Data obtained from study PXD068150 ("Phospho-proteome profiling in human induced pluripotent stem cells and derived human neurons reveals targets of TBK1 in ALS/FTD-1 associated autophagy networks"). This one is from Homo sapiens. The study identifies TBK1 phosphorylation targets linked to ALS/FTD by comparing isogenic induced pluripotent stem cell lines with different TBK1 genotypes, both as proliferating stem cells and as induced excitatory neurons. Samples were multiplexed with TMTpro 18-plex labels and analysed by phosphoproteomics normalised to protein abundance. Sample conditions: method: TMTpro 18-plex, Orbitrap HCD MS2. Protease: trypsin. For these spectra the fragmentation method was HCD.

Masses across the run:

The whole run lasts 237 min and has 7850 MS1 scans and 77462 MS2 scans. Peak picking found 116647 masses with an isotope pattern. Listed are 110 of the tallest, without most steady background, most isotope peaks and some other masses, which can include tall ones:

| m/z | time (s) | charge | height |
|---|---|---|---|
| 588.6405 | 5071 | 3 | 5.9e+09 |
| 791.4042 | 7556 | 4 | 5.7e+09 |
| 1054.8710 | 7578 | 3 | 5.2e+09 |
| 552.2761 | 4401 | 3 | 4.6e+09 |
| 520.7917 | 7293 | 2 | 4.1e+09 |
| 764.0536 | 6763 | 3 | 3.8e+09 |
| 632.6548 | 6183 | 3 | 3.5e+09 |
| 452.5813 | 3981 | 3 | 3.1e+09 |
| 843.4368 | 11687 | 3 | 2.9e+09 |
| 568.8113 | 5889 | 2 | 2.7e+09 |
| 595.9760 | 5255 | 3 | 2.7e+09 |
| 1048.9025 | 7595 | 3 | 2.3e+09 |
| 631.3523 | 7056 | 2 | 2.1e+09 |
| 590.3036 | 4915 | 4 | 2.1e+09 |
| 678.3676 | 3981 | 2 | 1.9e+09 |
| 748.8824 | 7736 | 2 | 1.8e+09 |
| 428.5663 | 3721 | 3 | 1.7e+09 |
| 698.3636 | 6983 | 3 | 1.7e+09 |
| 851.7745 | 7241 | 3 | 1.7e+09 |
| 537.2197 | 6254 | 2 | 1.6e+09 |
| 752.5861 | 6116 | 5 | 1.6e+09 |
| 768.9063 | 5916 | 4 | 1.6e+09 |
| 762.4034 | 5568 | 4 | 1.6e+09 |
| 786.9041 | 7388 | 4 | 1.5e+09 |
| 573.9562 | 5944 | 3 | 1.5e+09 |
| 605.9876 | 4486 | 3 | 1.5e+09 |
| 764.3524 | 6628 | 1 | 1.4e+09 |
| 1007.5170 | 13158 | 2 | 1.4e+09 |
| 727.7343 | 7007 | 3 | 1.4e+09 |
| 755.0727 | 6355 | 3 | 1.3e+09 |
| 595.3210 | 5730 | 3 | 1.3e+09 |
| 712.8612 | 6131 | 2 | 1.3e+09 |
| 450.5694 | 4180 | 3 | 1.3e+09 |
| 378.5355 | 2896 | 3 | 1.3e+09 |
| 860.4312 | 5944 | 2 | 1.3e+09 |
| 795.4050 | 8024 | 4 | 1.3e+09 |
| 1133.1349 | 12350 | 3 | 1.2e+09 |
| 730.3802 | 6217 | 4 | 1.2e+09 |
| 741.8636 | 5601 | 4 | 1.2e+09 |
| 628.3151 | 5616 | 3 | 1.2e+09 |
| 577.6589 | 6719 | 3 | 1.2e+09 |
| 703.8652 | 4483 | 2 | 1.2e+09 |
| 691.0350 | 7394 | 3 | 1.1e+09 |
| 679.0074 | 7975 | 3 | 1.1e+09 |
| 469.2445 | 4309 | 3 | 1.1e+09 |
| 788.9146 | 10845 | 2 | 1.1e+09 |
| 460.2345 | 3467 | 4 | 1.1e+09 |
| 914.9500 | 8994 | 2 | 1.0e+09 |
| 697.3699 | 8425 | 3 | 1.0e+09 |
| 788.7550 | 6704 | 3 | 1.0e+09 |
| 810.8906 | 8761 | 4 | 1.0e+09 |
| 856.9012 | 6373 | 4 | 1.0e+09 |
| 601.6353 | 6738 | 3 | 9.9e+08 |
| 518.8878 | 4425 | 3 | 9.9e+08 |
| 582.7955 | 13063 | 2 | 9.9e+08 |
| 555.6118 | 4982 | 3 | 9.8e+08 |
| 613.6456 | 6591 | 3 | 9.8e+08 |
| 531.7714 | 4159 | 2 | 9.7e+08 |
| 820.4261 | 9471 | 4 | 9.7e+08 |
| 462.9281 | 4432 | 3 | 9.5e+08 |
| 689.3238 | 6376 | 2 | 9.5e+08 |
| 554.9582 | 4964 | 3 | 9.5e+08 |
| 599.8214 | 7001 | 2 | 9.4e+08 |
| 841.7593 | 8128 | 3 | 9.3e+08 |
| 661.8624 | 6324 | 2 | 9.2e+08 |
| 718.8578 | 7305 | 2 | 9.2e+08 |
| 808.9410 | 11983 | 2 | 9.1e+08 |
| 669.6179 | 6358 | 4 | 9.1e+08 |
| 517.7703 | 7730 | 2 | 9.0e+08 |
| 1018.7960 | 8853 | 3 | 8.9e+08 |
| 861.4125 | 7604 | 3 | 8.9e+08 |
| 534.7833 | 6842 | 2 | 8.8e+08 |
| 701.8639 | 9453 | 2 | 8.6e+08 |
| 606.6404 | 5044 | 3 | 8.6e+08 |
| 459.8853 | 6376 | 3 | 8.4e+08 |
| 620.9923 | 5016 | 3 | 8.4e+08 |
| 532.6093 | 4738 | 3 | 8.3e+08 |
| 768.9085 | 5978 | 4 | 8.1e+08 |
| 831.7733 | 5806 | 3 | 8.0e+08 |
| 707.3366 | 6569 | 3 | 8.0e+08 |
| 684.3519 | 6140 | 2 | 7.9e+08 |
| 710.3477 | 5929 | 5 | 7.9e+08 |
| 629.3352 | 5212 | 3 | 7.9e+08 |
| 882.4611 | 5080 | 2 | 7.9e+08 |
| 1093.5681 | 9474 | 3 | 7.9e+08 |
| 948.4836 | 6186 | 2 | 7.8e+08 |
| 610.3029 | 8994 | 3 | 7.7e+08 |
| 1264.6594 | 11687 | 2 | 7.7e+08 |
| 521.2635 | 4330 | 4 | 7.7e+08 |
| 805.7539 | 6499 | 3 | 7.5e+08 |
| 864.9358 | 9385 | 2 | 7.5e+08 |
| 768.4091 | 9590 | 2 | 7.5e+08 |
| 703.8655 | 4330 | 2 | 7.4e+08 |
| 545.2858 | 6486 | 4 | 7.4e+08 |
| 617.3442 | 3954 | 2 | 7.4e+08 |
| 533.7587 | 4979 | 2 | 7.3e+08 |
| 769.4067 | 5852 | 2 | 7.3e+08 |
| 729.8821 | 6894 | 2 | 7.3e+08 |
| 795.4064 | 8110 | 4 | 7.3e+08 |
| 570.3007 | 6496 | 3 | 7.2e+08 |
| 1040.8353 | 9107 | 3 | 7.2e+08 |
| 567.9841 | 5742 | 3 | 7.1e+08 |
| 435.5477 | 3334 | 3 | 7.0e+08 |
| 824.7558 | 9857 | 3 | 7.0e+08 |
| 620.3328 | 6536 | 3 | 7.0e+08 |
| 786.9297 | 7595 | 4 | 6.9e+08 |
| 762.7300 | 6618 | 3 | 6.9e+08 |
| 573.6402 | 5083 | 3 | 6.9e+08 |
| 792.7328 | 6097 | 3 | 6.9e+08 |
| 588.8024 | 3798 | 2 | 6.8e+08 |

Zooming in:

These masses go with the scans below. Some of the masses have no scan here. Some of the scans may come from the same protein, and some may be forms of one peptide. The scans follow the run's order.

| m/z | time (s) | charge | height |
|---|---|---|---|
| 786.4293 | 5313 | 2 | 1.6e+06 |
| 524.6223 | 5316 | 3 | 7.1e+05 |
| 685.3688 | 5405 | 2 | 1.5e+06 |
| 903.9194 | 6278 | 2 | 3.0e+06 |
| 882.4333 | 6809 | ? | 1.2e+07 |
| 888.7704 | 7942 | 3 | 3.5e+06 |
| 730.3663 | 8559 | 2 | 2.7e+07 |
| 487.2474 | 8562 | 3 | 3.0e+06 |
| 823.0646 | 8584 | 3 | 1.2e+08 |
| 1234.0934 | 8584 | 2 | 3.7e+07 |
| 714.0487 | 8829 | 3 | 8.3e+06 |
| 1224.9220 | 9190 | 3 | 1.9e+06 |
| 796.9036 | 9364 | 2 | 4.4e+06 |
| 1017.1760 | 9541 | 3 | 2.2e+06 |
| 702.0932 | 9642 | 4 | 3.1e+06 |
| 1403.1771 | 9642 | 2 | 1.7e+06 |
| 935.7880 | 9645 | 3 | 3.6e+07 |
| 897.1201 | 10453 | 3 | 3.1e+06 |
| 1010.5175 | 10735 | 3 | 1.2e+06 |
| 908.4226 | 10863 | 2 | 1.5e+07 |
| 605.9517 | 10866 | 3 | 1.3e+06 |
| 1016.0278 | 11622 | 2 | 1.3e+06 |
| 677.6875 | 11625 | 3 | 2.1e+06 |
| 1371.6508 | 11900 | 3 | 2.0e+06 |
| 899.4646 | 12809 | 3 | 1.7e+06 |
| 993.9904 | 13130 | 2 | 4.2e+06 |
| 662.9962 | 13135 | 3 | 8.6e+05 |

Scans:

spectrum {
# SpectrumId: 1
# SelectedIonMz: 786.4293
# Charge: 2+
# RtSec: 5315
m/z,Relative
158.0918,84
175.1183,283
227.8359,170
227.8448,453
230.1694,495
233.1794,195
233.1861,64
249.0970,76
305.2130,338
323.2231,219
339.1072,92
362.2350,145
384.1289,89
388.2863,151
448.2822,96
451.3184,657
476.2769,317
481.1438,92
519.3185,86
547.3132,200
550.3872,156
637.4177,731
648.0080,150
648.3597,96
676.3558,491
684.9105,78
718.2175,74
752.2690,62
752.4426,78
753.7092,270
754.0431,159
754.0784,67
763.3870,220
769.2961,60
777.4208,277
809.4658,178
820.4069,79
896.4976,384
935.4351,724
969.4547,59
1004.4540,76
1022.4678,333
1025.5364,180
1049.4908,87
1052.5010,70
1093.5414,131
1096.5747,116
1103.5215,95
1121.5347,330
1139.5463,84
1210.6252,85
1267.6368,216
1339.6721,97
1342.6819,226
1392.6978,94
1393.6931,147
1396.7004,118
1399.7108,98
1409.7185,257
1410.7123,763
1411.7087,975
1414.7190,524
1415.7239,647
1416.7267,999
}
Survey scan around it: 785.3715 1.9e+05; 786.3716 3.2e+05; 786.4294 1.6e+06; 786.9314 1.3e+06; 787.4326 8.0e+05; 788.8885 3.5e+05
Proposed peptides: {"[+304.2071]-GNAESGDSVK[+304.2071]": 0.99}
Source protein: SR-related and CTD-associated factor 4 (SCAF4, O95104)
Ion assignments:
451.3184 → y1
550.3872 → y2
637.4177 → y3
752.4426 → y4
809.4658 → y5
896.4976 → y6
1025.5364 → y7
1096.5747 → y8
1210.6252 → y9
362.2350 → b1
476.2769 → b2
547.3132 → b3
676.3558 → b4
763.3870 → b5
820.4069 → b6
935.4351 → b7
1022.4678 → b8
1121.5347 → b9
1004.4540 → b8-18
1103.5215 → b9-18
448.2822 → a2
519.3185 → a3
648.3597 → a4
1093.5414 → a9
777.4208 → parent-18^2
305.2130 → intact tag

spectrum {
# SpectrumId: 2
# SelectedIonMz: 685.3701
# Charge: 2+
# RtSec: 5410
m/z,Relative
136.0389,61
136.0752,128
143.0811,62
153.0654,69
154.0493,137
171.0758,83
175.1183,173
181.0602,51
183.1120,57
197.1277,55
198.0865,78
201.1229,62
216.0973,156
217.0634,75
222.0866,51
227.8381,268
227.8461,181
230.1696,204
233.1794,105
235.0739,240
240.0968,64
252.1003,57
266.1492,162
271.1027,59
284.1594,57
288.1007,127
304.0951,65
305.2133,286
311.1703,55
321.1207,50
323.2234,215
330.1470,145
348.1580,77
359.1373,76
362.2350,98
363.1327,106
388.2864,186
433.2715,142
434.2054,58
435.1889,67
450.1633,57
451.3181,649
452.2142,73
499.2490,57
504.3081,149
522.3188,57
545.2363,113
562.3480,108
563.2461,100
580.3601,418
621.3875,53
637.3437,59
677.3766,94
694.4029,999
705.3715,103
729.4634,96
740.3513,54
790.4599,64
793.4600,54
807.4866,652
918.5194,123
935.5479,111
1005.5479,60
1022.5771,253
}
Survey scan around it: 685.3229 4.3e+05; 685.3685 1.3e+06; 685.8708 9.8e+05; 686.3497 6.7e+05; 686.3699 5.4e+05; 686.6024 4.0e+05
Proposed peptides: {"LSM[+15.9949]SQLNEK[+304.2071]": 0.99}
Source protein: ATP-dependent RNA helicase A (DHX9, Q08211)
Ion assignments:
451.3181 → y1
580.3601 → y2
694.4029 → y3
807.4866 → y4
935.5479 → y5
1022.5771 → y6
201.1229 → b2
348.1580 → b3
435.1889 → b4
563.2461 → b5
562.3480 → y2-18
677.3766 → y3-17
790.4599 → y4-17
918.5194 → y5-17
1005.5479 → y6-17
183.1120 → b2-18
284.1594 → b3-64
330.1470 → b3-18
499.2490 → b5-64
545.2363 → b5-18
198.0865 → internal SQ-18
216.0973 → internal SQ
217.0634 → internal SM[+15.9949]-18
235.0739 → internal SM[+15.9949]
363.1327 → internal M[+15.9949]SQ
450.1633 → internal SM[+15.9949]SQ
305.2133 → intact tag

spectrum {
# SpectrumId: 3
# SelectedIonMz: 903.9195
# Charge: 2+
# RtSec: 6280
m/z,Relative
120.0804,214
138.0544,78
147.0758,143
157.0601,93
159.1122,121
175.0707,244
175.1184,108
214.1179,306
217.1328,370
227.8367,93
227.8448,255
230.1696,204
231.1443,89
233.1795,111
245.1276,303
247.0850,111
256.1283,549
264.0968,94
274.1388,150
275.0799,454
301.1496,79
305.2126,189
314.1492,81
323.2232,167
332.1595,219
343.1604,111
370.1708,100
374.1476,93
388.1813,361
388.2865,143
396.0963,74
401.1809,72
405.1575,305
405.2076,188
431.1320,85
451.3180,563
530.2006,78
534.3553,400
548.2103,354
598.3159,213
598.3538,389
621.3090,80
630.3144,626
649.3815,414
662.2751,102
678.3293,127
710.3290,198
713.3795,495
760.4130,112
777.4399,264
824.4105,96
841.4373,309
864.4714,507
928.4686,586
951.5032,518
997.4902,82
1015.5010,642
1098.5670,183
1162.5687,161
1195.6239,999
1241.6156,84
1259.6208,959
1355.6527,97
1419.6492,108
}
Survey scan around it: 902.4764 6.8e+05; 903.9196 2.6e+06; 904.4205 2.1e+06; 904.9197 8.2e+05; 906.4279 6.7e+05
Proposed peptides: {"SSVNC[+57.0215]PFSSQDM[+15.9949]K[+304.2071]": 0.99}
Source protein: ATP-dependent RNA helicase A (DHX9, Q08211)
Ion assignments:
451.3180 → y1
598.3538 → y2
713.3795 → y3
841.4373 → y4
928.4686 → y5
1015.5010 → y6
1162.5687 → y7
1259.6208 → y8
630.3144 → y8^2
1419.6492 → y9
710.3290 → y9^2
175.0707 → b2
274.1388 → b3
388.1813 → b4
548.2103 → b5
534.3553 → y2-64
649.3815 → y3-64
777.4399 → y4-64
824.4105 → y4-17
864.4714 → y5-64
951.5032 → y6-64
997.4902 → y6-18
1098.5670 → y7-64
1195.6239 → y8-64
1241.6156 → y8-18
598.3159 → y8-64^2
621.3090 → y8-18^2
1355.6527 → y9-64
678.3293 → y9-64^2
157.0601 → b2-18
256.1283 → b3-18
370.1708 → b4-18
530.2006 → b5-18
147.0758 → a2
214.1179 → internal VN
217.1328 → internal PF-28
245.1276 → internal PF
247.0850 → internal NC[+57.0215]-28
275.0799 → internal NC[+57.0215]
301.1496 → internal SVN
314.1492 → internal PFS-18
332.1595 → internal PFS
374.1476 → internal VNC[+57.0215]
405.1575 → internal C[+57.0215]PF
662.2751 → internal PFSSQD
120.0804 → imm F
305.2126 → intact tag

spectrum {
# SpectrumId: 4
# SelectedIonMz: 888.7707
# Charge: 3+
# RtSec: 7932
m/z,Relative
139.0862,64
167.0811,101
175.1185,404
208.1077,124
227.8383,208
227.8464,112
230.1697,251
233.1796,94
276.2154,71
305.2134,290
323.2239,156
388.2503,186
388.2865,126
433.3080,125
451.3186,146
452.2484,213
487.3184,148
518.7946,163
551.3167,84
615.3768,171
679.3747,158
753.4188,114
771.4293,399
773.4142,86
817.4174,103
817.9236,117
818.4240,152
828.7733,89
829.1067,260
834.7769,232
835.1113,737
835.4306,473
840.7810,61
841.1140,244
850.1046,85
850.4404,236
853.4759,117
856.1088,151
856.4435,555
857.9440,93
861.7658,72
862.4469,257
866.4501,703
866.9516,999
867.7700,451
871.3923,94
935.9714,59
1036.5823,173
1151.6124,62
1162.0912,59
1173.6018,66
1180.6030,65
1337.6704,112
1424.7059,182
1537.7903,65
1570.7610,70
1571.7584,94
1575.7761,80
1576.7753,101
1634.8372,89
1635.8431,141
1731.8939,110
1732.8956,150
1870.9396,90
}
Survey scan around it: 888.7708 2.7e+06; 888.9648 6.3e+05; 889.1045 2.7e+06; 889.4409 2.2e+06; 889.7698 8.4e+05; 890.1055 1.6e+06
Proposed peptides: {"[+304.2071]-M[+15.9949]VQSS[+79.9663]PPISGEDNK[+304.2071]WER": 0.80, "[+304.2071]-M[+15.9949]VQS[+79.9663]SPPISGEDNK[+304.2071]WER": 0.20}
Source protein: Girdin (CCDC88A, Q3V6T2)
Ion assignments for the leading candidate:
175.1185 → y1
1036.5823 → y5
518.7946 → y5^2
1151.6124 → y6
1337.6704 → y8
1424.7059 → y9
1537.7903 → y10
1634.8372 → y11
817.9236 → y11^2
1731.8939 → y12
866.4501 → y12^2
452.2484 → b1
551.3167 → b2
679.3747 → b3
857.9440 → y12-17^2
487.3184 → b2-64
615.3768 → b3-64
835.4306 → b5-98
856.1088 → parent-98^3
305.2134 → intact tag
818.4240 → y11^2 isotope
866.9516 → y12^2 isotope
1635.8431 → y11 isotope
1732.8956 → y12 isotope

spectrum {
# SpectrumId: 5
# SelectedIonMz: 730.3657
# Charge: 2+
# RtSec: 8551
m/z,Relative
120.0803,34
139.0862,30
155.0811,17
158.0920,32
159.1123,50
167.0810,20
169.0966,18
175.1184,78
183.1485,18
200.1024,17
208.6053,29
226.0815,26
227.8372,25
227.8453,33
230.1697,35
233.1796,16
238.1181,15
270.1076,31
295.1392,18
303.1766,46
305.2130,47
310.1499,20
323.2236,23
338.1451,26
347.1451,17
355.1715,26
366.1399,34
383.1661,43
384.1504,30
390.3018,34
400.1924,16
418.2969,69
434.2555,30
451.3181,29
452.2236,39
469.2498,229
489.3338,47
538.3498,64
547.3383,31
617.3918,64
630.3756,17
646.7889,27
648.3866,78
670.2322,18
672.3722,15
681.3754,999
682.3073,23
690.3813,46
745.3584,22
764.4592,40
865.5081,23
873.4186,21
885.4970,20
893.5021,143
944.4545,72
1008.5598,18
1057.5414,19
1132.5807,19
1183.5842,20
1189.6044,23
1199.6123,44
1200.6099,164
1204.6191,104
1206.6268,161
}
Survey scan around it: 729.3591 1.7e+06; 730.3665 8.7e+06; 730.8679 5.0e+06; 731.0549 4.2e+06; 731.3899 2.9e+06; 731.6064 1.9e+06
Proposed peptides: {"[+304.2071]-LAQFEPS[+79.9663]QR": 0.99}
Source protein: ATP-dependent RNA helicase A (DHX9, Q08211)
Ion assignments:
175.1184 → y1
303.1766 → y2
418.2969 → b1
489.3338 → b2
617.3918 → b3
764.4592 → b4
893.5021 → b5
158.0920 → y1-17
469.2498 → y4-98
745.3584 → y6-98
873.4186 → y7-98
944.4545 → y8-98
390.3018 → a1
865.5081 → a5
681.3754 → parent-98^2
200.1024 → internal AQ
120.0803 → imm F
305.2130 → intact tag

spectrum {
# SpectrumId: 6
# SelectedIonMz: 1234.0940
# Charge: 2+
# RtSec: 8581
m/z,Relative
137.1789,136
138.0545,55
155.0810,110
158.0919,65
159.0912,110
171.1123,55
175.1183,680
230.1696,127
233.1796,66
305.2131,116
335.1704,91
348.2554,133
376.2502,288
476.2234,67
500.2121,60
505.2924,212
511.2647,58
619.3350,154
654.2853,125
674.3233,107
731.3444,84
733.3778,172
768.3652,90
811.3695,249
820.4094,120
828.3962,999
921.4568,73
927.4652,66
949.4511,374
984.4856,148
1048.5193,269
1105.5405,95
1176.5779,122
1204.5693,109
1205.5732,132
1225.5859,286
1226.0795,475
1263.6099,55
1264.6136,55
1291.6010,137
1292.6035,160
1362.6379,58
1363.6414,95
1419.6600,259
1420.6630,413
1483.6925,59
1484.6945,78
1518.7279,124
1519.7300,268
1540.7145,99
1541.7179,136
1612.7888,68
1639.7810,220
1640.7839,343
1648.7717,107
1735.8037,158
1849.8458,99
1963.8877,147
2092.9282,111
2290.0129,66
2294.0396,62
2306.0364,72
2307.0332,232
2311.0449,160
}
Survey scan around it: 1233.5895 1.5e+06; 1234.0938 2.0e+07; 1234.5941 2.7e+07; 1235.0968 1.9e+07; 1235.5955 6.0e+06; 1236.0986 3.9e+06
Proposed peptides: {"[+304.2071]-AENNSEVGASGYGVPGPTWDR": 0.99}
Source protein: ATP-dependent RNA helicase A (DHX9, Q08211)
Ion assignments:
175.1183 → y1
476.2234 → y3
674.3233 → y5
731.3444 → y6
828.3962 → y7
927.4652 → y8
984.4856 → y9
1204.5693 → y11
1291.6010 → y12
1362.6379 → y13
1419.6600 → y14
1518.7279 → y15
376.2502 → b1
505.2924 → b2
619.3350 → b3
733.3778 → b4
820.4094 → b5
949.4511 → b6
1048.5193 → b7
1105.5405 → b8
1176.5779 → b9
1263.6099 → b10
1483.6925 → b12
1540.7145 → b13
1639.7810 → b14
158.0919 → y1-17
811.3695 → y7-17
348.2554 → a1
921.4568 → a6
1225.5859 → parent-17^2
155.0810 → internal PG
500.2121 → internal PTWD
654.2853 → internal PGPTWD
159.0912 → imm W
305.2131 → intact tag
1205.5732 → y11 isotope
1226.0795 → parent-17^2 isotope
1264.6136 → b10 isotope
1292.6035 → y12 isotope
1363.6414 → y13 isotope
1420.6630 → y14 isotope
1484.6945 → b12 isotope
1541.7179 → b13 isotope
1640.7839 → b14 isotope

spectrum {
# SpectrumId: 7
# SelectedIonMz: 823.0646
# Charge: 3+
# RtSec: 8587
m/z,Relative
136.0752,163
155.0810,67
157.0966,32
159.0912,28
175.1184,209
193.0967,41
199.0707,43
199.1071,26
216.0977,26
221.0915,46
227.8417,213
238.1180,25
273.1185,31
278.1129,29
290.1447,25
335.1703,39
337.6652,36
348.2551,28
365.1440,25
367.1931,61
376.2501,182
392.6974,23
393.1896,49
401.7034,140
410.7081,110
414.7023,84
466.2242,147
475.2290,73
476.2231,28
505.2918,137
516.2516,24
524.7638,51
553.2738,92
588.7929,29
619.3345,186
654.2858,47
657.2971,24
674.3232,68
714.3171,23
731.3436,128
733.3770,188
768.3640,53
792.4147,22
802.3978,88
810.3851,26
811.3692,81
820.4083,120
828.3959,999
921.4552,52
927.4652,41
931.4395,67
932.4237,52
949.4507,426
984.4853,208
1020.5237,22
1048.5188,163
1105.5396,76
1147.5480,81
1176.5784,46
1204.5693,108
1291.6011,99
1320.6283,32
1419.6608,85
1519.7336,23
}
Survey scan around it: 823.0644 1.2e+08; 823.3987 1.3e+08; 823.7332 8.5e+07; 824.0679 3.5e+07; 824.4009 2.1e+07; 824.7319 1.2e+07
The same neutral mass as scan 6, in a different charge state and at about the same time. Shared peaks include scan 6's y5, y6, y7, y8, y9, y11, y12 and y14.
Proposed peptides: {"[+304.2071]-AENNSEVGASGYGVPGPTWDR": 0.99}
Source protein: ATP-dependent RNA helicase A (DHX9, Q08211)
Ion assignments:
175.1184 → y1
290.1447 → y2
476.2231 → y3
674.3232 → y5
337.6652 → y5^2
731.3436 → y6
828.3959 → y7
414.7023 → y7^2
927.4652 → y8
984.4853 → y9
1147.5480 → y10
1204.5693 → y11
1291.6011 → y12
1419.6608 → y14
376.2501 → b1
505.2918 → b2
619.3345 → b3
733.3770 → b4
820.4083 → b5
949.4507 → b6
1048.5188 → b7
1105.5396 → b8
1176.5784 → b9
1320.6283 → b11
273.1185 → y2-17
657.2971 → y5-17
714.3171 → y6-17
810.3851 → y7-18
811.3692 → y7-17
802.3978 → b5-18
931.4395 → b6-18
932.4237 → b6-17
348.2551 → a1
792.4147 → a5
921.4552 → a6
1020.5237 → a7
155.0810 → internal PG
157.0966 → internal VG
193.0967 → internal GY-28
199.1071 → internal PT
216.0977 → internal GAS
221.0915 → internal GY
278.1129 → internal GYG
365.1440 → internal SGYG
654.2858 → internal PGPTWD
136.0752 → imm Y
159.0912 → imm W

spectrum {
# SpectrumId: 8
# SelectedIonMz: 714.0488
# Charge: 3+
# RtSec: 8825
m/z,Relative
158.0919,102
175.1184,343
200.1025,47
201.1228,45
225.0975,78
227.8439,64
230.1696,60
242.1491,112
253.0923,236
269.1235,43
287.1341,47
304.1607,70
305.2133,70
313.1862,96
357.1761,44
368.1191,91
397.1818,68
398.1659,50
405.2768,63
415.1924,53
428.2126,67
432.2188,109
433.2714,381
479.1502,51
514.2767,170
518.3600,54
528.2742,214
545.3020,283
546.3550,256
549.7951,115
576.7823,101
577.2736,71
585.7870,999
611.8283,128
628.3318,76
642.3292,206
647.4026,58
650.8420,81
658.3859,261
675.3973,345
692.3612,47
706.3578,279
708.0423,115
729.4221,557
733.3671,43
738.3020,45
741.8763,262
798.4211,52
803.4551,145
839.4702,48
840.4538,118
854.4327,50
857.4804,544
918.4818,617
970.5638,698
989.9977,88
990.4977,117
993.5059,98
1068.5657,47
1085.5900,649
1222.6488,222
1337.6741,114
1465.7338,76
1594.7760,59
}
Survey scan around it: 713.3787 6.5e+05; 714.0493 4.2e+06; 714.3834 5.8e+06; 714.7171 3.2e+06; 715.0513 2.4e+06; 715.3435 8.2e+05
Proposed peptides: {"[+304.2071]-QLEQDHDLQAILQER": 0.99}
Source protein: ATP-dependent RNA helicase A (DHX9, Q08211)
Ion assignments:
175.1184 → y1
304.1607 → y2
432.2188 → y3
545.3020 → y4
658.3859 → y5
729.4221 → y6
857.4804 → y7
970.5638 → y8
1085.5900 → y9
1222.6488 → y10
611.8283 → y10^2
1337.6741 → y11
1465.7338 → y12
733.3671 → y12^2
1594.7760 → y13
854.4327 → y14^2
433.2714 → b1
546.3550 → b2
675.3973 → b3
803.4551 → b4
918.4818 → b5
528.2742 → b6^2
585.7870 → b7^2
642.3292 → b8^2
706.3578 → b9^2
741.8763 → b10^2
798.4211 → b11^2
158.0919 → y1-17
287.1341 → y2-17
415.1924 → y3-17
839.4702 → y7-18
840.4538 → y7-17
1068.5657 → y9-17
576.7823 → b7-18^2
577.2736 → b7-17^2
405.2768 → a1
518.3600 → a2
647.4026 → a3
708.0423 → parent-18^3
200.1025 → internal QA
225.0975 → internal DH-28
242.1491 → internal LQ
253.0923 → internal DH
313.1862 → internal LQA
357.1761 → internal DLQ
368.1191 → internal DHD
428.2126 → internal DLQA
305.2133 → intact tag

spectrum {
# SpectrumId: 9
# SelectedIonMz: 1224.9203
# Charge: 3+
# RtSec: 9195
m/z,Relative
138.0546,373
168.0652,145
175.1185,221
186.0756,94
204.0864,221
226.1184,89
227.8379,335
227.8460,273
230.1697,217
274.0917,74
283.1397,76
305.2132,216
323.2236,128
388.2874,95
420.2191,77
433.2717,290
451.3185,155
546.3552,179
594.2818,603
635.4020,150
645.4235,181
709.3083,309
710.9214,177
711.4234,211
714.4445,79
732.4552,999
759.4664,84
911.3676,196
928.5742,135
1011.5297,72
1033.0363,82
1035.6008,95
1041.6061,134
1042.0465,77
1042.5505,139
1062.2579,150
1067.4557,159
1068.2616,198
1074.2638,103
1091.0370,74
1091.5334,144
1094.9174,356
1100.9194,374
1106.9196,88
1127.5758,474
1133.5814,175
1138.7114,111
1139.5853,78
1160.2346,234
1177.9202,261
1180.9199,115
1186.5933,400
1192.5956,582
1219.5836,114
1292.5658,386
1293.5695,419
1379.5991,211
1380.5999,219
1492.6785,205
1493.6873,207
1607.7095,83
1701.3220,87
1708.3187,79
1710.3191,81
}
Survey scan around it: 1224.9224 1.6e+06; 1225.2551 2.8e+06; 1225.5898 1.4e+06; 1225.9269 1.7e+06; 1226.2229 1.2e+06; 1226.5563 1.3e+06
Proposed peptides: {"[+304.2071]-QLVNNK[+304.2071]DTTS[+79.9663]FEDISPQGVSDDSSTGSR": 0.40, "[+304.2071]-QLVNNK[+304.2071]DT[+79.9663]TSFEDISPQGVSDDSSTGSR": 0.30, "[+304.2071]-QLVNNK[+304.2071]DTT[+79.9663]SFEDISPQGVSDDSSTGSR": 0.25}
Source protein: Girdin (CCDC88A, Q3V6T2)
Ion assignments for the leading candidate:
175.1185 → y1
420.2191 → y4
594.2818 → y6
709.3083 → y7
911.3676 → y9
1067.4557 → y11
1292.5658 → y13
1379.5991 → y14
1492.6785 → y15
1607.7095 → y16
433.2717 → b1
546.3552 → b2
645.4235 → b3
759.4664 → b4
710.9214 → b7^2
1091.0370 → b13^2
1042.0465 → b13-98^2
283.1397 → internal PQG
305.2132 → intact tag
711.4234 → b7^2 isotope
1042.5505 → b13-98^2 isotope
1091.5334 → b13^2 isotope
1293.5695 → y13 isotope
1380.5999 → y14 isotope
1493.6873 → y15 isotope

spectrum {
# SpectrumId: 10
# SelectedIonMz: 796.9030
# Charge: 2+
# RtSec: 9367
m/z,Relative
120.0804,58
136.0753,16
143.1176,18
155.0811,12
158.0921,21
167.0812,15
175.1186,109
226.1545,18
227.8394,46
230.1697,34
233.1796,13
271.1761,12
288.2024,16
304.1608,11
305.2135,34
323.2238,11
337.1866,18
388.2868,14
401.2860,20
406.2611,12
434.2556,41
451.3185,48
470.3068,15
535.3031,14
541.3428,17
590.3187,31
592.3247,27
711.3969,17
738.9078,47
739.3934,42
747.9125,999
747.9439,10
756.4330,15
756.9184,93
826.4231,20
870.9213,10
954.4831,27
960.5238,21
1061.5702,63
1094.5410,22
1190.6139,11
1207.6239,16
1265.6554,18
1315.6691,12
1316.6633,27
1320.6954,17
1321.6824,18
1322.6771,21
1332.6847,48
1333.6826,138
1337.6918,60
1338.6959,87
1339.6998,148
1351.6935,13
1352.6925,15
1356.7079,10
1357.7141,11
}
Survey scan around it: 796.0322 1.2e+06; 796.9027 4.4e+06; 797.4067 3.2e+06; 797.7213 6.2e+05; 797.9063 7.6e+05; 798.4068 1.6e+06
Proposed peptides: {"[+304.2071]-ETGFSQAS[+79.9663]LLR": 0.99}
Source protein: Calcineurin B homologous protein 2 (CHP2, O43745)
Ion assignments:
175.1186 → y1
288.2024 → y2
401.2860 → y3
434.2556 → b1
535.3031 → b2
592.3247 → b3
739.3934 → b4
826.4231 → b5
954.4831 → b6
158.0921 → y1-17
271.1761 → y2-17
470.3068 → y4-98
541.3428 → y5-98
756.4330 → y7-98
960.5238 → y9-98
1061.5702 → y10-98
1094.5410 → b8-98
1207.6239 → b9-98
406.2611 → a1
711.3969 → a4
747.9125 → parent-98^2
120.0804 → imm F
305.2135 → intact tag

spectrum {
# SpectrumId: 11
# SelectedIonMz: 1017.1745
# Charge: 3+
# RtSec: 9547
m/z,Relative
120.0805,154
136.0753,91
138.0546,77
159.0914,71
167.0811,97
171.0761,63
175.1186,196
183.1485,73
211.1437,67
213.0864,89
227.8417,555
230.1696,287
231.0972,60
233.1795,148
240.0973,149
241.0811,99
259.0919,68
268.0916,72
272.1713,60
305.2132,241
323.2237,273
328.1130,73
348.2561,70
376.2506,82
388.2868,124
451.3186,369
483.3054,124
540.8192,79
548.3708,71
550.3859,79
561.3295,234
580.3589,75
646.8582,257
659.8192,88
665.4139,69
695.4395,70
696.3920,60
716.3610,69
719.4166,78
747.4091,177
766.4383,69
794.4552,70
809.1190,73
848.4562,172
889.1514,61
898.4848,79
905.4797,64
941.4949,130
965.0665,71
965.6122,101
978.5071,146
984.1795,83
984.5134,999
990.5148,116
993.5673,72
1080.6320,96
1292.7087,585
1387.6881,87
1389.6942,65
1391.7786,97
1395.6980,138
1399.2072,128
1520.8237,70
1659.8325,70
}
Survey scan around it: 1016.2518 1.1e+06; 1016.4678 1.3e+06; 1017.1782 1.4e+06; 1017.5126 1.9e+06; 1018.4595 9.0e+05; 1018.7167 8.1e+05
Proposed peptides: {"[+304.2071]-AGQWTGS[+79.9663]TENLEVPDDISTGK[+304.2071]R": 0.70, "[+304.2071]-AGQWTGST[+79.9663]ENLEVPDDISTGK[+304.2071]R": 0.30}
Source protein: Girdin (CCDC88A, Q3V6T2)
Ion assignments for the leading candidate:
175.1186 → y1
965.6122 → y6
483.3054 → y6^2
1080.6320 → y7
540.8192 → y7^2
1292.7087 → y9
646.8582 → y9^2
1391.7786 → y10
696.3920 → y10^2
1520.8237 → y11
376.2506 → b1
561.3295 → b3
747.4091 → b4
848.4562 → b5
905.4797 → b6
1659.8325 → b13-98
348.2561 → a1
719.4166 → a4
984.5134 → parent-98^3
213.0864 → internal PD
231.0972 → internal TE
328.1130 → internal PDD
159.0914 → imm W
305.2132 → intact tag

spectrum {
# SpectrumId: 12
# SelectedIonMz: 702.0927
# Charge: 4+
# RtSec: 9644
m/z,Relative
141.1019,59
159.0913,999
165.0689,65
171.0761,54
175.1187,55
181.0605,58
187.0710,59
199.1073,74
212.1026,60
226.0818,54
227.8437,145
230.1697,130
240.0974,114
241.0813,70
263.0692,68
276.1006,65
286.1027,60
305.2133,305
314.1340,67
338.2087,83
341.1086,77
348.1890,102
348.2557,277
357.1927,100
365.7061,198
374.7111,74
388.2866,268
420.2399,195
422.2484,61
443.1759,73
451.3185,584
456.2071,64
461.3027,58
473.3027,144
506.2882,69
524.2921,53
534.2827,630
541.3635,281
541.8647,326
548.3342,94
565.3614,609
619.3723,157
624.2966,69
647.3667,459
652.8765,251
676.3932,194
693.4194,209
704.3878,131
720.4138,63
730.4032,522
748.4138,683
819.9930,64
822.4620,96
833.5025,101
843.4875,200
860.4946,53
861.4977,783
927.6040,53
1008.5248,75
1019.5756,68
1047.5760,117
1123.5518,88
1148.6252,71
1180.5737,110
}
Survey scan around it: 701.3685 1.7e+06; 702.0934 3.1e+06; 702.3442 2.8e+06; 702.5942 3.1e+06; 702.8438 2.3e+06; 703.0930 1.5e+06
Proposed peptides: {"[+304.2071]-DNLTLWTSDM[+15.9949]QGDGEEQNK[+304.2071]": 0.99}
Source protein: 14-3-3 protein epsilon (YWHAE, P62258)
Ion assignments:
451.3185 → y1
565.3614 → y2
693.4194 → y3
822.4620 → y4
1008.5248 → y6
1123.5518 → y7
1180.5737 → y8
420.2399 → b1
534.2827 → b2
647.3667 → b3
748.4138 → b4
861.4977 → b5
1047.5760 → b6
1148.6252 → b7
548.3342 → y2-17
676.3932 → y3-17
730.4032 → b4-18
843.4875 → b5-18
506.2882 → a2
619.3723 → a3
720.4138 → a4
833.5025 → a5
1019.5756 → a6
187.0710 → internal GE
263.0692 → internal DM[+15.9949]
276.1006 → internal M[+15.9949]Q
159.0913 → imm W
305.2133 → intact tag

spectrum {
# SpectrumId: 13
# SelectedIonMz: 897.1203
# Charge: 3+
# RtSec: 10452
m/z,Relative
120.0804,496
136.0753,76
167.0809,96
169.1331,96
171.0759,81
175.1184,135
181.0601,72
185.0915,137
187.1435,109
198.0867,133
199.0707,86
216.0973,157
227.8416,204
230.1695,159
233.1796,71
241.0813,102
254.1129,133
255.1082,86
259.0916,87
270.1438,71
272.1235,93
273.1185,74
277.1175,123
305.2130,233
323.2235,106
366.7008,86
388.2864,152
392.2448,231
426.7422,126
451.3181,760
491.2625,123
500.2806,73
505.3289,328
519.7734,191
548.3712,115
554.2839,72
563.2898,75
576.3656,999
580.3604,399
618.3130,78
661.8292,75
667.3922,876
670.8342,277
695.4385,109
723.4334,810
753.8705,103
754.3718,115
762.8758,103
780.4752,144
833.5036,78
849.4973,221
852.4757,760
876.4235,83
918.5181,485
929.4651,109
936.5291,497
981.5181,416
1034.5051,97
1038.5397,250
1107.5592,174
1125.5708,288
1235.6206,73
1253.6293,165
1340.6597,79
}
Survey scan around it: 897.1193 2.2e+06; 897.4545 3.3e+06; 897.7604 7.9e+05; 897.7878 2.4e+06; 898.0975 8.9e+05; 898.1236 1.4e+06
Proposed peptides: {"[+304.2071]-SLAFEEGSQSTTISS[+79.9663]LSEK[+304.2071]": 0.95}
Source protein: Serine-protein kinase ATM (ATM, Q13315)
Ion assignments:
451.3181 → y1
580.3604 → y2
667.3922 → y3
780.4752 → y4
1034.5051 → y6
392.2448 → b1
505.3289 → b2
576.3656 → b3
723.4334 → b4
852.4757 → b5
981.5181 → b6
1038.5397 → b7
1125.5708 → b8
1253.6293 → b9
1340.6597 → b10
849.4973 → y5-98
929.4651 → y5-18
936.5291 → y6-98
1107.5592 → b8-18
1235.6206 → b9-18
548.3712 → a3
695.4385 → a4
198.0867 → internal SQ-18
216.0973 → internal SQ
241.0813 → internal EE-18
255.1082 → internal GSQ-18
259.0916 → internal EE
273.1185 → internal GSQ
277.1175 → internal FE
120.0804 → imm F
305.2130 → intact tag

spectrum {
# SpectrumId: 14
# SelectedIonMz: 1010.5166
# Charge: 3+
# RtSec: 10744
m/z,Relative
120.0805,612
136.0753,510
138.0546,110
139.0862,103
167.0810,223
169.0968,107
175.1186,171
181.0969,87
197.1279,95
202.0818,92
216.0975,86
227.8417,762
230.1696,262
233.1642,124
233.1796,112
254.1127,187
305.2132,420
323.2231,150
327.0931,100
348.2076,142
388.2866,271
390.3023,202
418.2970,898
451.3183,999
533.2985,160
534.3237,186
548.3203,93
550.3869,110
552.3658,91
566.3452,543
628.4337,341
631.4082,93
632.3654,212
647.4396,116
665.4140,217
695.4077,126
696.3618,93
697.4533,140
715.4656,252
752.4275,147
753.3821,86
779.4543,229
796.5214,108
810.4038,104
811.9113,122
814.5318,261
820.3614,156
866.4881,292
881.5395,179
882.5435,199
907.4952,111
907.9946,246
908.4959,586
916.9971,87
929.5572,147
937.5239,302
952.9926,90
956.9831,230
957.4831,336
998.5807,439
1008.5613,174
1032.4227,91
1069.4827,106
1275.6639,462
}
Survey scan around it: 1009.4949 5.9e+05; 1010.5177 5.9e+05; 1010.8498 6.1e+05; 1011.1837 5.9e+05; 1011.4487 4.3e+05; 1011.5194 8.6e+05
Proposed peptides: {"[+304.2071]-LPISVDS[+79.9663]PPAAADSNTTAASNVDK[+304.2071]": 0.99}
Source protein: Girdin (CCDC88A, Q3V6T2)
Ion assignments:
451.3183 → y1
566.3452 → y2
665.4140 → y3
779.4543 → y4
866.4881 → y5
937.5239 → y6
1008.5613 → y7
418.2970 → b1
628.4337 → b3
715.4656 → b4
814.5318 → b5
929.5572 → b6
697.4533 → b4-18
796.5214 → b5-18
998.5807 → b7-98
390.3023 → a1
305.2132 → intact tag

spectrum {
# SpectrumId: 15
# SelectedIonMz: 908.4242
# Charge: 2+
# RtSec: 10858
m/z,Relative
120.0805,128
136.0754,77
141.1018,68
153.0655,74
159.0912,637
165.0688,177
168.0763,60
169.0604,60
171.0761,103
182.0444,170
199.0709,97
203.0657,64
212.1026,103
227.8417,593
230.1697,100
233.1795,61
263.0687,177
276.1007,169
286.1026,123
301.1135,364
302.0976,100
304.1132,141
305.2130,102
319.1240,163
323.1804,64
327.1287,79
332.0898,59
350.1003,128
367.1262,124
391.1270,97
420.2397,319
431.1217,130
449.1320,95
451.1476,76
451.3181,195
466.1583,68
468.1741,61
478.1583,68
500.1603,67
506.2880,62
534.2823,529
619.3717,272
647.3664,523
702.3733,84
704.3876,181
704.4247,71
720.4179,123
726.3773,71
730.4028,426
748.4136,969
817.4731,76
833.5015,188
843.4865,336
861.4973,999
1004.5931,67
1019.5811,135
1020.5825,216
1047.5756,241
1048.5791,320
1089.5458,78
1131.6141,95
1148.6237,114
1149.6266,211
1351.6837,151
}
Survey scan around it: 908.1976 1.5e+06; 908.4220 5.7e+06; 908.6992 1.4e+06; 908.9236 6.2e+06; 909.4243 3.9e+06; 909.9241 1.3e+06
Compared with scan 12, the neutral mass is about 989.51 Da lighter. Shared peaks include that scan's b1, b2, b3, b4, b5, b6 and b7.
Proposed peptides: {"[+304.2071]-DNLTLWTSDM[+15.9949]QGD": 0.99}
Source protein: 14-3-3 protein epsilon (YWHAE, P62258)
Ion assignments:
319.1240 → y3
466.1583 → y4
420.2397 → b1
534.2823 → b2
647.3664 → b3
748.4136 → b4
861.4973 → b5
1047.5756 → b6
1148.6237 → b7
301.1135 → y3-18
302.0976 → y3-17
449.1320 → y4-17
730.4028 → b4-18
843.4865 → b5-18
506.2880 → a2
619.3717 → a3
720.4179 → a4
833.5015 → a5
1019.5811 → a6
203.0657 → internal SD
263.0687 → internal DM[+15.9949]
276.1007 → internal M[+15.9949]Q
286.1026 → internal TSD-18
304.1132 → internal TSD
332.0898 → internal SDM[+15.9949]-18
350.1003 → internal SDM[+15.9949]
391.1270 → internal DM[+15.9949]Q
451.1476 → internal TSDM[+15.9949]
478.1583 → internal SDM[+15.9949]Q
159.0912 → imm W
305.2130 → intact tag

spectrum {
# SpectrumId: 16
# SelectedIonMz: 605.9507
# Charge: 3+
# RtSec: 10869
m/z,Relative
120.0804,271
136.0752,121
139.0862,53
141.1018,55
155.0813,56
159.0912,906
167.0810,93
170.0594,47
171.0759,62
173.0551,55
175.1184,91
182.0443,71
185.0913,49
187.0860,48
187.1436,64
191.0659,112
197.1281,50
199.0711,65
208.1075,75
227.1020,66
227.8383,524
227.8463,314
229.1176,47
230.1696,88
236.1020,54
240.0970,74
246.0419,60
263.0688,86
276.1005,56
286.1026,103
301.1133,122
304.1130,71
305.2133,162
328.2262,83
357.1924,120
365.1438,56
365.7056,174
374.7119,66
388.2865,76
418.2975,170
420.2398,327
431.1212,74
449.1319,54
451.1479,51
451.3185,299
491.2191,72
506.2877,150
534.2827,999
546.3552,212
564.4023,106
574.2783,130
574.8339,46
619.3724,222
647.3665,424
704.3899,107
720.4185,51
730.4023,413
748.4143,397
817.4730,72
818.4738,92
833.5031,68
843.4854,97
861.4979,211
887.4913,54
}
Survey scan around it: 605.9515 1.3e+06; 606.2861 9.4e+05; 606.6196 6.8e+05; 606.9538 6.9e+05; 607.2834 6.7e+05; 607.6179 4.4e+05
Same neutral mass as scan 15, at another charge and at about the same time. The peaks in common include scan 15's b1, b2, b3, b4 and b5.
Proposed peptides: {"[+304.2071]-DNLTLWTSDM[+15.9949]QGD": 0.95}
Source protein: 14-3-3 protein epsilon (YWHAE, P62258)
Ion assignments:
191.0659 → y2
420.2398 → b1
534.2827 → b2
647.3665 → b3
748.4143 → b4
861.4979 → b5
173.0551 → y2-18
301.1133 → y3-18
449.1319 → y4-17
730.4023 → b4-18
843.4854 → b5-18
506.2877 → a2
619.3724 → a3
720.4185 → a4
833.5031 → a5
263.0688 → internal DM[+15.9949]
276.1005 → internal M[+15.9949]Q
286.1026 → internal TSD-18
304.1130 → internal TSD
451.1479 → internal TSDM[+15.9949]
159.0912 → imm W
305.2133 → intact tag

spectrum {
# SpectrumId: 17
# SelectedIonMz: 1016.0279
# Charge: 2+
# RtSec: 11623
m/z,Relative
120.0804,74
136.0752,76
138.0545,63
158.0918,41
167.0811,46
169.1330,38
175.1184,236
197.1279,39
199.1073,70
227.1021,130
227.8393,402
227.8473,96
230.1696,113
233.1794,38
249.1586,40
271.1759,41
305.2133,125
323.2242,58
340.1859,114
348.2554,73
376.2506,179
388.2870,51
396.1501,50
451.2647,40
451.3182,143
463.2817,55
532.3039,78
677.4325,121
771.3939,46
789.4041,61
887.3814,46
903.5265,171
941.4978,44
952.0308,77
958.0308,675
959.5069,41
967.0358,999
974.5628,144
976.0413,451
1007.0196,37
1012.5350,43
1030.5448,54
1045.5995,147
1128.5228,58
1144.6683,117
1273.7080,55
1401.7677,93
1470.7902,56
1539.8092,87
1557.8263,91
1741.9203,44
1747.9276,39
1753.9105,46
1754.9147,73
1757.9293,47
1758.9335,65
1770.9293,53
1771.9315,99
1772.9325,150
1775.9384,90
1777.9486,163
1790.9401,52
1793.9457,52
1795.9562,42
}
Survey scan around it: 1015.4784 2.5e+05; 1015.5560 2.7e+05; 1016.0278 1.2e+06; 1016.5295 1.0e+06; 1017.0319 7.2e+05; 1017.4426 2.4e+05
Proposed peptides: {"[+304.2071]-ASS[+79.9663]QEVAAPELLYLR": 0.99}
Source protein: Centrosomal protein of 89 kDa (CEP89, Q96ST8)
Ion assignments:
175.1184 → y1
451.2647 → y3
677.4325 → y5
903.5265 → y7
974.5628 → y8
1045.5995 → y9
1144.6683 → y10
1273.7080 → y11
1401.7677 → y12
376.2506 → b1
463.2817 → b2
887.3814 → b5
1128.5228 → b8
158.0918 → y1-17
271.1759 → y2-17
1470.7902 → y13-98
1557.8263 → y14-98
532.3039 → b3-98
789.4041 → b5-98
959.5069 → b7-98
1030.5448 → b8-98
348.2554 → a1
967.0358 → parent-98^2
1007.0196 → parent-18^2
199.1073 → internal PE-28
227.1021 → internal PE
340.1859 → internal PEL
136.0752 → imm Y
305.2133 → intact tag

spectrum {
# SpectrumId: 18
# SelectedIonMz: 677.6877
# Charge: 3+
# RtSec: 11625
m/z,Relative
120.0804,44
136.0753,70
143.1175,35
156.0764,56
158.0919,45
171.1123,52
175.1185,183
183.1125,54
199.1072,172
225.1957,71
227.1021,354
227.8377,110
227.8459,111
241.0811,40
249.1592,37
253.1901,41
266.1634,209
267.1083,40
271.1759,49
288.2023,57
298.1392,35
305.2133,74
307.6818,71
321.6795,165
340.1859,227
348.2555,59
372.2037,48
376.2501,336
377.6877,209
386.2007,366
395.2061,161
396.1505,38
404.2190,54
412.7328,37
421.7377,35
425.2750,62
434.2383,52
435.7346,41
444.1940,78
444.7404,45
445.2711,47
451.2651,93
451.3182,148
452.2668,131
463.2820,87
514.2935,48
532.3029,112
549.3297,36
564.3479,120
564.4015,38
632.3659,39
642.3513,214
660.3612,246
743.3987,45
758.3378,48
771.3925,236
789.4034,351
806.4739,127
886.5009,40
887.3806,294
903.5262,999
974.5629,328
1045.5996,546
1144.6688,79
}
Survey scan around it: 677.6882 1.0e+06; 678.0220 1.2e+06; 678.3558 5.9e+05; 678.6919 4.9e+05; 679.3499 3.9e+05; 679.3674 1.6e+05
Same neutral mass as scan 17, at another charge and at about the same time. Shared peaks include that scan's b2, b5, y1, y3, y7, y8, y9 and y10.
Proposed peptides: {"[+304.2071]-ASS[+79.9663]QEVAAPELLYLR": 0.90, "[+304.2071]-AS[+79.9663]SQEVAAPELLYLR": 0.05}
Source protein: Centrosomal protein of 89 kDa (CEP89, Q96ST8)
Ion assignments for the leading candidate:
175.1185 → y1
288.2023 → y2
451.2651 → y3
564.3479 → y4
806.4739 → y6
903.5262 → y7
452.2668 → y7^2
974.5629 → y8
1045.5996 → y9
1144.6688 → y10
376.2501 → b1
463.2820 → b2
758.3378 → b4
887.3806 → b5
158.0919 → y1-17
271.1759 → y2-17
434.2383 → y3-17
886.5009 → y7-17
514.2935 → y9-18^2
445.2711 → b2-18
532.3029 → b3-98
660.3612 → b4-98
789.4034 → b5-98
348.2555 → a1
143.1175 → internal VA-28
171.1123 → internal VA
199.1072 → internal PE-28
227.1021 → internal PE
298.1392 → internal APE
340.1859 → internal PEL
136.0753 → imm Y
305.2133 → intact tag

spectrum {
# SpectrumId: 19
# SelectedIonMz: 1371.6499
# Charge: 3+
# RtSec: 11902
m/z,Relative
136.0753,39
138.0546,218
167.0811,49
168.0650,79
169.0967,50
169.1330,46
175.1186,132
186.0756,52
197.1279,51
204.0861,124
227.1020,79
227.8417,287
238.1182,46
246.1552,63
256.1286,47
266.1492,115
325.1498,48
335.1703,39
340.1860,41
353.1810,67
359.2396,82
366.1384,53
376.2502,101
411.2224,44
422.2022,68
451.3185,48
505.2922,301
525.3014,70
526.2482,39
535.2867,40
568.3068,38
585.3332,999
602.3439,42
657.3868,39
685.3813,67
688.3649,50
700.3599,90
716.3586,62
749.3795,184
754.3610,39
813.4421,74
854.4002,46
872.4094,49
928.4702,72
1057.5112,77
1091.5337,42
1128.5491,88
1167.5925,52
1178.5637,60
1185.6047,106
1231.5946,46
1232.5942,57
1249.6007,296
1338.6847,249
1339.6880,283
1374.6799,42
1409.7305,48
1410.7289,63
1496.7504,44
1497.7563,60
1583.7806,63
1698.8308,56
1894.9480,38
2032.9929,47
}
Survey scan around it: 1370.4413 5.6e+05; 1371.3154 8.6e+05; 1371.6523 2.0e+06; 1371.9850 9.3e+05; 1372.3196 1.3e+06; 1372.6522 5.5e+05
Proposed peptides: {"[+304.2071]-AEPM[+15.9949]PSASSAPPASSLYSS[+79.9663]PVNSSAPLAEDIDPELAR at M+1": 0.50, "[+304.2071]-AEPM[+15.9949]PSASSAPPASSLYS[+79.9663]SPVNSSAPLAEDIDPELAR at M+1": 0.15, "[+304.2071]-AEPM[+15.9949]PSASSAPPAS[+79.9663]SLYSSPVNSSAPLAEDIDPELAR at M+1": 0.10, "[+304.2071]-AEPM[+15.9949]PSASSAPPASS[+79.9663]LYSSPVNSSAPLAEDIDPELAR at M+1": 0.10}
Source protein: Hepatocyte growth factor-regulated tyrosine kinase substrate (HGS, O14964)
Ion assignments for the leading candidate:
175.1186 → y1
246.1552 → y2
359.2396 → y3
585.3332 → y5
700.3599 → y6
813.4421 → y7
928.4702 → y8
1057.5112 → y9
1128.5491 → y10
1338.6847 → y12
1409.7305 → y13
1496.7504 → y14
1583.7806 → y15
376.2502 → b1
505.2922 → b2
602.3439 → b3
749.3795 → b4
1091.5337 → b8
1178.5637 → b9
1249.6007 → b10
568.3068 → y5-17
685.3813 → b4-64
1185.6047 → b10-64
1231.5946 → b10-18
169.0967 → internal AP
169.1330 → internal PV-28
197.1279 → internal PV
227.1020 → internal EP
238.1182 → internal PSA-18
256.1286 → internal PSA
266.1492 → internal APP
340.1860 → internal PEL
353.1810 → internal SAPP
411.2224 → internal PLAE
526.2482 → internal PLAED
136.0753 → imm Y
1232.5942 → b10-18 isotope
1339.6880 → y12 isotope
1410.7289 → y13 isotope
1497.7563 → y14 isotope

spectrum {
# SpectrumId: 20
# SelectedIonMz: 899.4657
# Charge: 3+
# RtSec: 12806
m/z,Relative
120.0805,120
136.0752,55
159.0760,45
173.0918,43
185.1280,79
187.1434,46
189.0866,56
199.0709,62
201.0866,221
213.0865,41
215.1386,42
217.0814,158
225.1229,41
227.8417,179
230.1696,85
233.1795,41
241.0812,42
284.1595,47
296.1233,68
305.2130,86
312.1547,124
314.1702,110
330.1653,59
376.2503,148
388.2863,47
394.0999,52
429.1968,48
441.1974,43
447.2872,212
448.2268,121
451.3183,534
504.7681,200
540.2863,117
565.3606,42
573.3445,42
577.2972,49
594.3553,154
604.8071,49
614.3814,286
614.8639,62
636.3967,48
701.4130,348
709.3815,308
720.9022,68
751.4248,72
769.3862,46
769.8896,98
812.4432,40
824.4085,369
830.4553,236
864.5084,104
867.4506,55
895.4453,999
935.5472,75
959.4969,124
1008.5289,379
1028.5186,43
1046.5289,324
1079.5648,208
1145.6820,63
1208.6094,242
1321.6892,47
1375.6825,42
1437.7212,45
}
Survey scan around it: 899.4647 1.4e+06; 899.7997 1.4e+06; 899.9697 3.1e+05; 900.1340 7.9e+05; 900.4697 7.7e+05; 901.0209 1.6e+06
Proposed peptides: {"[+304.2071]-AAFDDAIAELDTLSEESYK[+304.2071]": 0.99}
Source protein: 14-3-3 protein epsilon (YWHAE, P62258)
Ion assignments:
451.3183 → y1
614.3814 → y2
701.4130 → y3
830.4553 → y4
959.4969 → y5
1046.5289 → y6
1375.6825 → y9
376.2503 → b1
447.2872 → b2
594.3553 → b3
709.3815 → b4
824.4085 → b5
895.4453 → b6
1008.5289 → b7
1079.5648 → b8
1208.6094 → b9
1321.6892 → b10
812.4432 → y4-18
1028.5186 → y6-18
867.4506 → a6
173.0918 → internal AE-28
185.1280 → internal AI
187.1434 → internal TL-28
189.0866 → internal DT-28
199.0709 → internal DT-18
201.0866 → internal AE
215.1386 → internal TL
217.0814 → internal DT
312.1547 → internal LDT-18
314.1702 → internal IAE
330.1653 → internal LDT
429.1968 → internal AELD
120.0805 → imm F
136.0752 → imm Y
305.2130 → intact tag

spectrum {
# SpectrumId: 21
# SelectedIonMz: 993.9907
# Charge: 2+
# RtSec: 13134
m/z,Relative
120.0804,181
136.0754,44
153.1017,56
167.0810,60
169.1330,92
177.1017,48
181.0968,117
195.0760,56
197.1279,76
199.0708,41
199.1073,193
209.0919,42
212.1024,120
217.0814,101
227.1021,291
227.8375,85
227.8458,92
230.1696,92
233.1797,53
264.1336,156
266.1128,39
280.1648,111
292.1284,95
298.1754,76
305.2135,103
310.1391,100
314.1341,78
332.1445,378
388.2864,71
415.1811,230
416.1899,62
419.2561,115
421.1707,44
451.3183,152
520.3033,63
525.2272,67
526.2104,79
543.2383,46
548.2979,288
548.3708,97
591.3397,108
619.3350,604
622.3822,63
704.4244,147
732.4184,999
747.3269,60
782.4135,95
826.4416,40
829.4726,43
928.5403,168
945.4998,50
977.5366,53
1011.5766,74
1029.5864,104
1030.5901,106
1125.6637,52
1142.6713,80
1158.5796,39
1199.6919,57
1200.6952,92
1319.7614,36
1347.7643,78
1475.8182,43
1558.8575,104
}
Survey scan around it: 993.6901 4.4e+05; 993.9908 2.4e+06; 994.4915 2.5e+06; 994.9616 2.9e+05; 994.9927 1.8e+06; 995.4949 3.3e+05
Proposed peptides: {"[+304.2071]-NEALPVTLGFQT[+79.9663]PES": 0.99}
Source protein: Cytoskeleton-associated protein 2-like (CKAP2L, Q8IYA6)
Ion assignments:
332.1445 → y3
419.2561 → b1
548.2979 → b2
619.3350 → b3
732.4184 → b4
829.4726 → b5
928.5403 → b6
1029.5864 → b7
1142.6713 → b8
1199.6919 → b9
217.0814 → y2-18
314.1341 → y3-18
415.1811 → y4-98
543.2383 → y5-98
747.3269 → y7-98
1011.5766 → b7-18
520.3033 → a2
591.3397 → a3
704.4244 → a4
169.1330 → internal PV-28
197.1279 → internal PV
199.1073 → internal PE-28
209.0919 → internal PE-18
227.1021 → internal PE
280.1648 → internal PVT-18
298.1754 → internal PVT
120.0804 → imm F
305.2135 → intact tag
1030.5901 → b7 isotope

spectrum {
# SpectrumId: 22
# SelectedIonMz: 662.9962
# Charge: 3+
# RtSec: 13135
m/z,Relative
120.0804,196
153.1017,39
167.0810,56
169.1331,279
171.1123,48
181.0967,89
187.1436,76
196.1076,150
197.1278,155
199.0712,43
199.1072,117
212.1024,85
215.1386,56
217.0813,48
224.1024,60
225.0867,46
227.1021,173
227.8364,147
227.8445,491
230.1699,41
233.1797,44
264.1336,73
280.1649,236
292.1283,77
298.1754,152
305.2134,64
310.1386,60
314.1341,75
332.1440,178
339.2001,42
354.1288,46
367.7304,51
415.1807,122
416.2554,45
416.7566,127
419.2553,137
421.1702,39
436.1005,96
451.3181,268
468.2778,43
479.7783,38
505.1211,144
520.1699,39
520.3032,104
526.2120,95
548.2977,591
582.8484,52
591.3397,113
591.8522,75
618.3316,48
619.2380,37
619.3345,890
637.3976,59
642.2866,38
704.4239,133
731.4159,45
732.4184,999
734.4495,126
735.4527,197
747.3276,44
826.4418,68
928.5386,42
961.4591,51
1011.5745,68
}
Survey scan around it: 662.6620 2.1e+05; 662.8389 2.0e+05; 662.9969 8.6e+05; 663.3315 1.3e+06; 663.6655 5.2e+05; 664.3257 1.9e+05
The same neutral mass as scan 21, in a different charge state and at about the same time. Shared peaks include scan 21's b1, b2, b3, b4, b6 and y3.
Proposed peptides: {"[+304.2071]-NEALPVTLGFQT[+79.9663]PES": 0.75, "[+304.2071]-NEALPVT[+79.9663]LGFQTPES": 0.25}
Source protein: Cytoskeleton-associated protein 2-like (CKAP2L, Q8IYA6)
Ion assignments for the leading candidate:
332.1440 → y3
419.2553 → b1
548.2977 → b2
619.3345 → b3
732.4184 → b4
928.5386 → b6
217.0813 → y2-18
314.1341 → y3-18
415.1807 → y4-98
747.3276 → y7-98
961.4591 → y9-98
1011.5745 → b7-18
520.3032 → a2
591.3397 → a3
704.4239 → a4
169.1331 → internal PV-28
171.1123 → internal LG
187.1436 → internal TL-28
197.1278 → internal PV
199.1072 → internal PE-28
215.1386 → internal TL
227.1021 → internal PE
280.1649 → internal PVT-18
298.1754 → internal PVT
468.2778 → internal PVTLG
120.0804 → imm F
305.2134 → intact tag

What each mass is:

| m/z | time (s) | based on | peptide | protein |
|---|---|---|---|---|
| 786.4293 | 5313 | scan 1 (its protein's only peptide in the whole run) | [+304.2071]-GNAESGDSVK[+304.2071] | SCAF4 (rests on one peptide) |
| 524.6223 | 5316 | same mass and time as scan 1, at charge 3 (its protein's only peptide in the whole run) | [+304.2071]-GNAESGDSVK[+304.2071] | SCAF4 (rests on one peptide) |
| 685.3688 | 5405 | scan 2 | LSM[+15.9949]SQLNEK[+304.2071] | DHX9 |
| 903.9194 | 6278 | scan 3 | SSVNC[+57.0215]PFSSQDM[+15.9949]K[+304.2071] | DHX9 |
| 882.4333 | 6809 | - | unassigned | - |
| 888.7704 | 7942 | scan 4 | [+304.2071]-M[+15.9949]VQSS[+79.9663]PPISGEDNK[+304.2071]WER (site uncertain) | CCDC88A |
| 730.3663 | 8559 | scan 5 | [+304.2071]-LAQFEPS[+79.9663]QR | DHX9 |
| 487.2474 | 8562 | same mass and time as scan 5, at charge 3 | [+304.2071]-LAQFEPS[+79.9663]QR | DHX9 |
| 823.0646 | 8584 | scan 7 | [+304.2071]-AENNSEVGASGYGVPGPTWDR | DHX9 |
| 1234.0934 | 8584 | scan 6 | [+304.2071]-AENNSEVGASGYGVPGPTWDR | DHX9 |
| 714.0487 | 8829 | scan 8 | [+304.2071]-QLEQDHDLQAILQER | DHX9 |
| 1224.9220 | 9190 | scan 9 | [+304.2071]-QLVNNK[+304.2071]DTTS[+79.9663]FEDISPQGVSDDSSTGSR (site uncertain) | CCDC88A |
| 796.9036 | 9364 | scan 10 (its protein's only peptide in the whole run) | [+304.2071]-ETGFSQAS[+79.9663]LLR | CHP2 (rests on one peptide) |
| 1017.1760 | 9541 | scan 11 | [+304.2071]-AGQWTGS[+79.9663]TENLEVPDDISTGK[+304.2071]R (site uncertain) | CCDC88A |
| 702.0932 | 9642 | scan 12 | [+304.2071]-DNLTLWTSDM[+15.9949]QGDGEEQNK[+304.2071] | YWHAE |
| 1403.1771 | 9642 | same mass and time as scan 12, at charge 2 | [+304.2071]-DNLTLWTSDM[+15.9949]QGDGEEQNK[+304.2071] | YWHAE |
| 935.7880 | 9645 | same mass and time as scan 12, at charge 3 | [+304.2071]-DNLTLWTSDM[+15.9949]QGDGEEQNK[+304.2071] | YWHAE |
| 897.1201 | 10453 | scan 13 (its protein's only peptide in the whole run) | [+304.2071]-SLAFEEGSQSTTISS[+79.9663]LSEK[+304.2071] | ATM (rests on one peptide) |
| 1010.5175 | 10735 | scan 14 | [+304.2071]-LPISVDS[+79.9663]PPAAADSNTTAASNVDK[+304.2071] | CCDC88A |
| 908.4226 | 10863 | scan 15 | [+304.2071]-DNLTLWTSDM[+15.9949]QGD | YWHAE |
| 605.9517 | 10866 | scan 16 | [+304.2071]-DNLTLWTSDM[+15.9949]QGD | YWHAE |
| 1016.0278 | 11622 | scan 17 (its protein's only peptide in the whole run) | [+304.2071]-ASS[+79.9663]QEVAAPELLYLR | CEP89 (rests on one peptide) |
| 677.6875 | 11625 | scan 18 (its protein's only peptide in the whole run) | [+304.2071]-ASS[+79.9663]QEVAAPELLYLR (site uncertain) | CEP89 (rests on one peptide) |
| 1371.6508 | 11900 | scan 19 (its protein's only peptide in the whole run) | [+304.2071]-AEPM[+15.9949]PSASSAPPASSLYSS[+79.9663]PVNSSAPLAEDIDPELAR at M+1 (site uncertain) | HGS (rests on one peptide) |
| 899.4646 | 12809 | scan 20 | [+304.2071]-AAFDDAIAELDTLSEESYK[+304.2071] | YWHAE |
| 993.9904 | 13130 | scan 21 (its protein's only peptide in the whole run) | [+304.2071]-NEALPVTLGFQT[+79.9663]PES | CKAP2L (rests on one peptide) |
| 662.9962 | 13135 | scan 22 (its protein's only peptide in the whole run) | [+304.2071]-NEALPVTLGFQT[+79.9663]PES (site uncertain) | CKAP2L (rests on one peptide) |

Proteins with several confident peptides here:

- Scans 2, 3, 5, 6, 7 and 8: 5 peptides of ATP-dependent RNA helicase A (DHX9, Q08211). These scans cover residues 121-141, 315-323, 371-385, 622-630 and 1025-1037 of its 1270 residues.
- Scans 4, 9, 11 and 14: 4 peptides of Girdin (CCDC88A, Q3V6T2). These scans cover residues 1016-1032, 1502-1523, 1552-1579 and 1831-1854 of its 1871 residues.
- Scans 12, 15, 16 and 20: 3 peptides of 14-3-3 protein epsilon (YWHAE, P62258). These scans cover residues 197-215 and 226-244 of its 255 residues.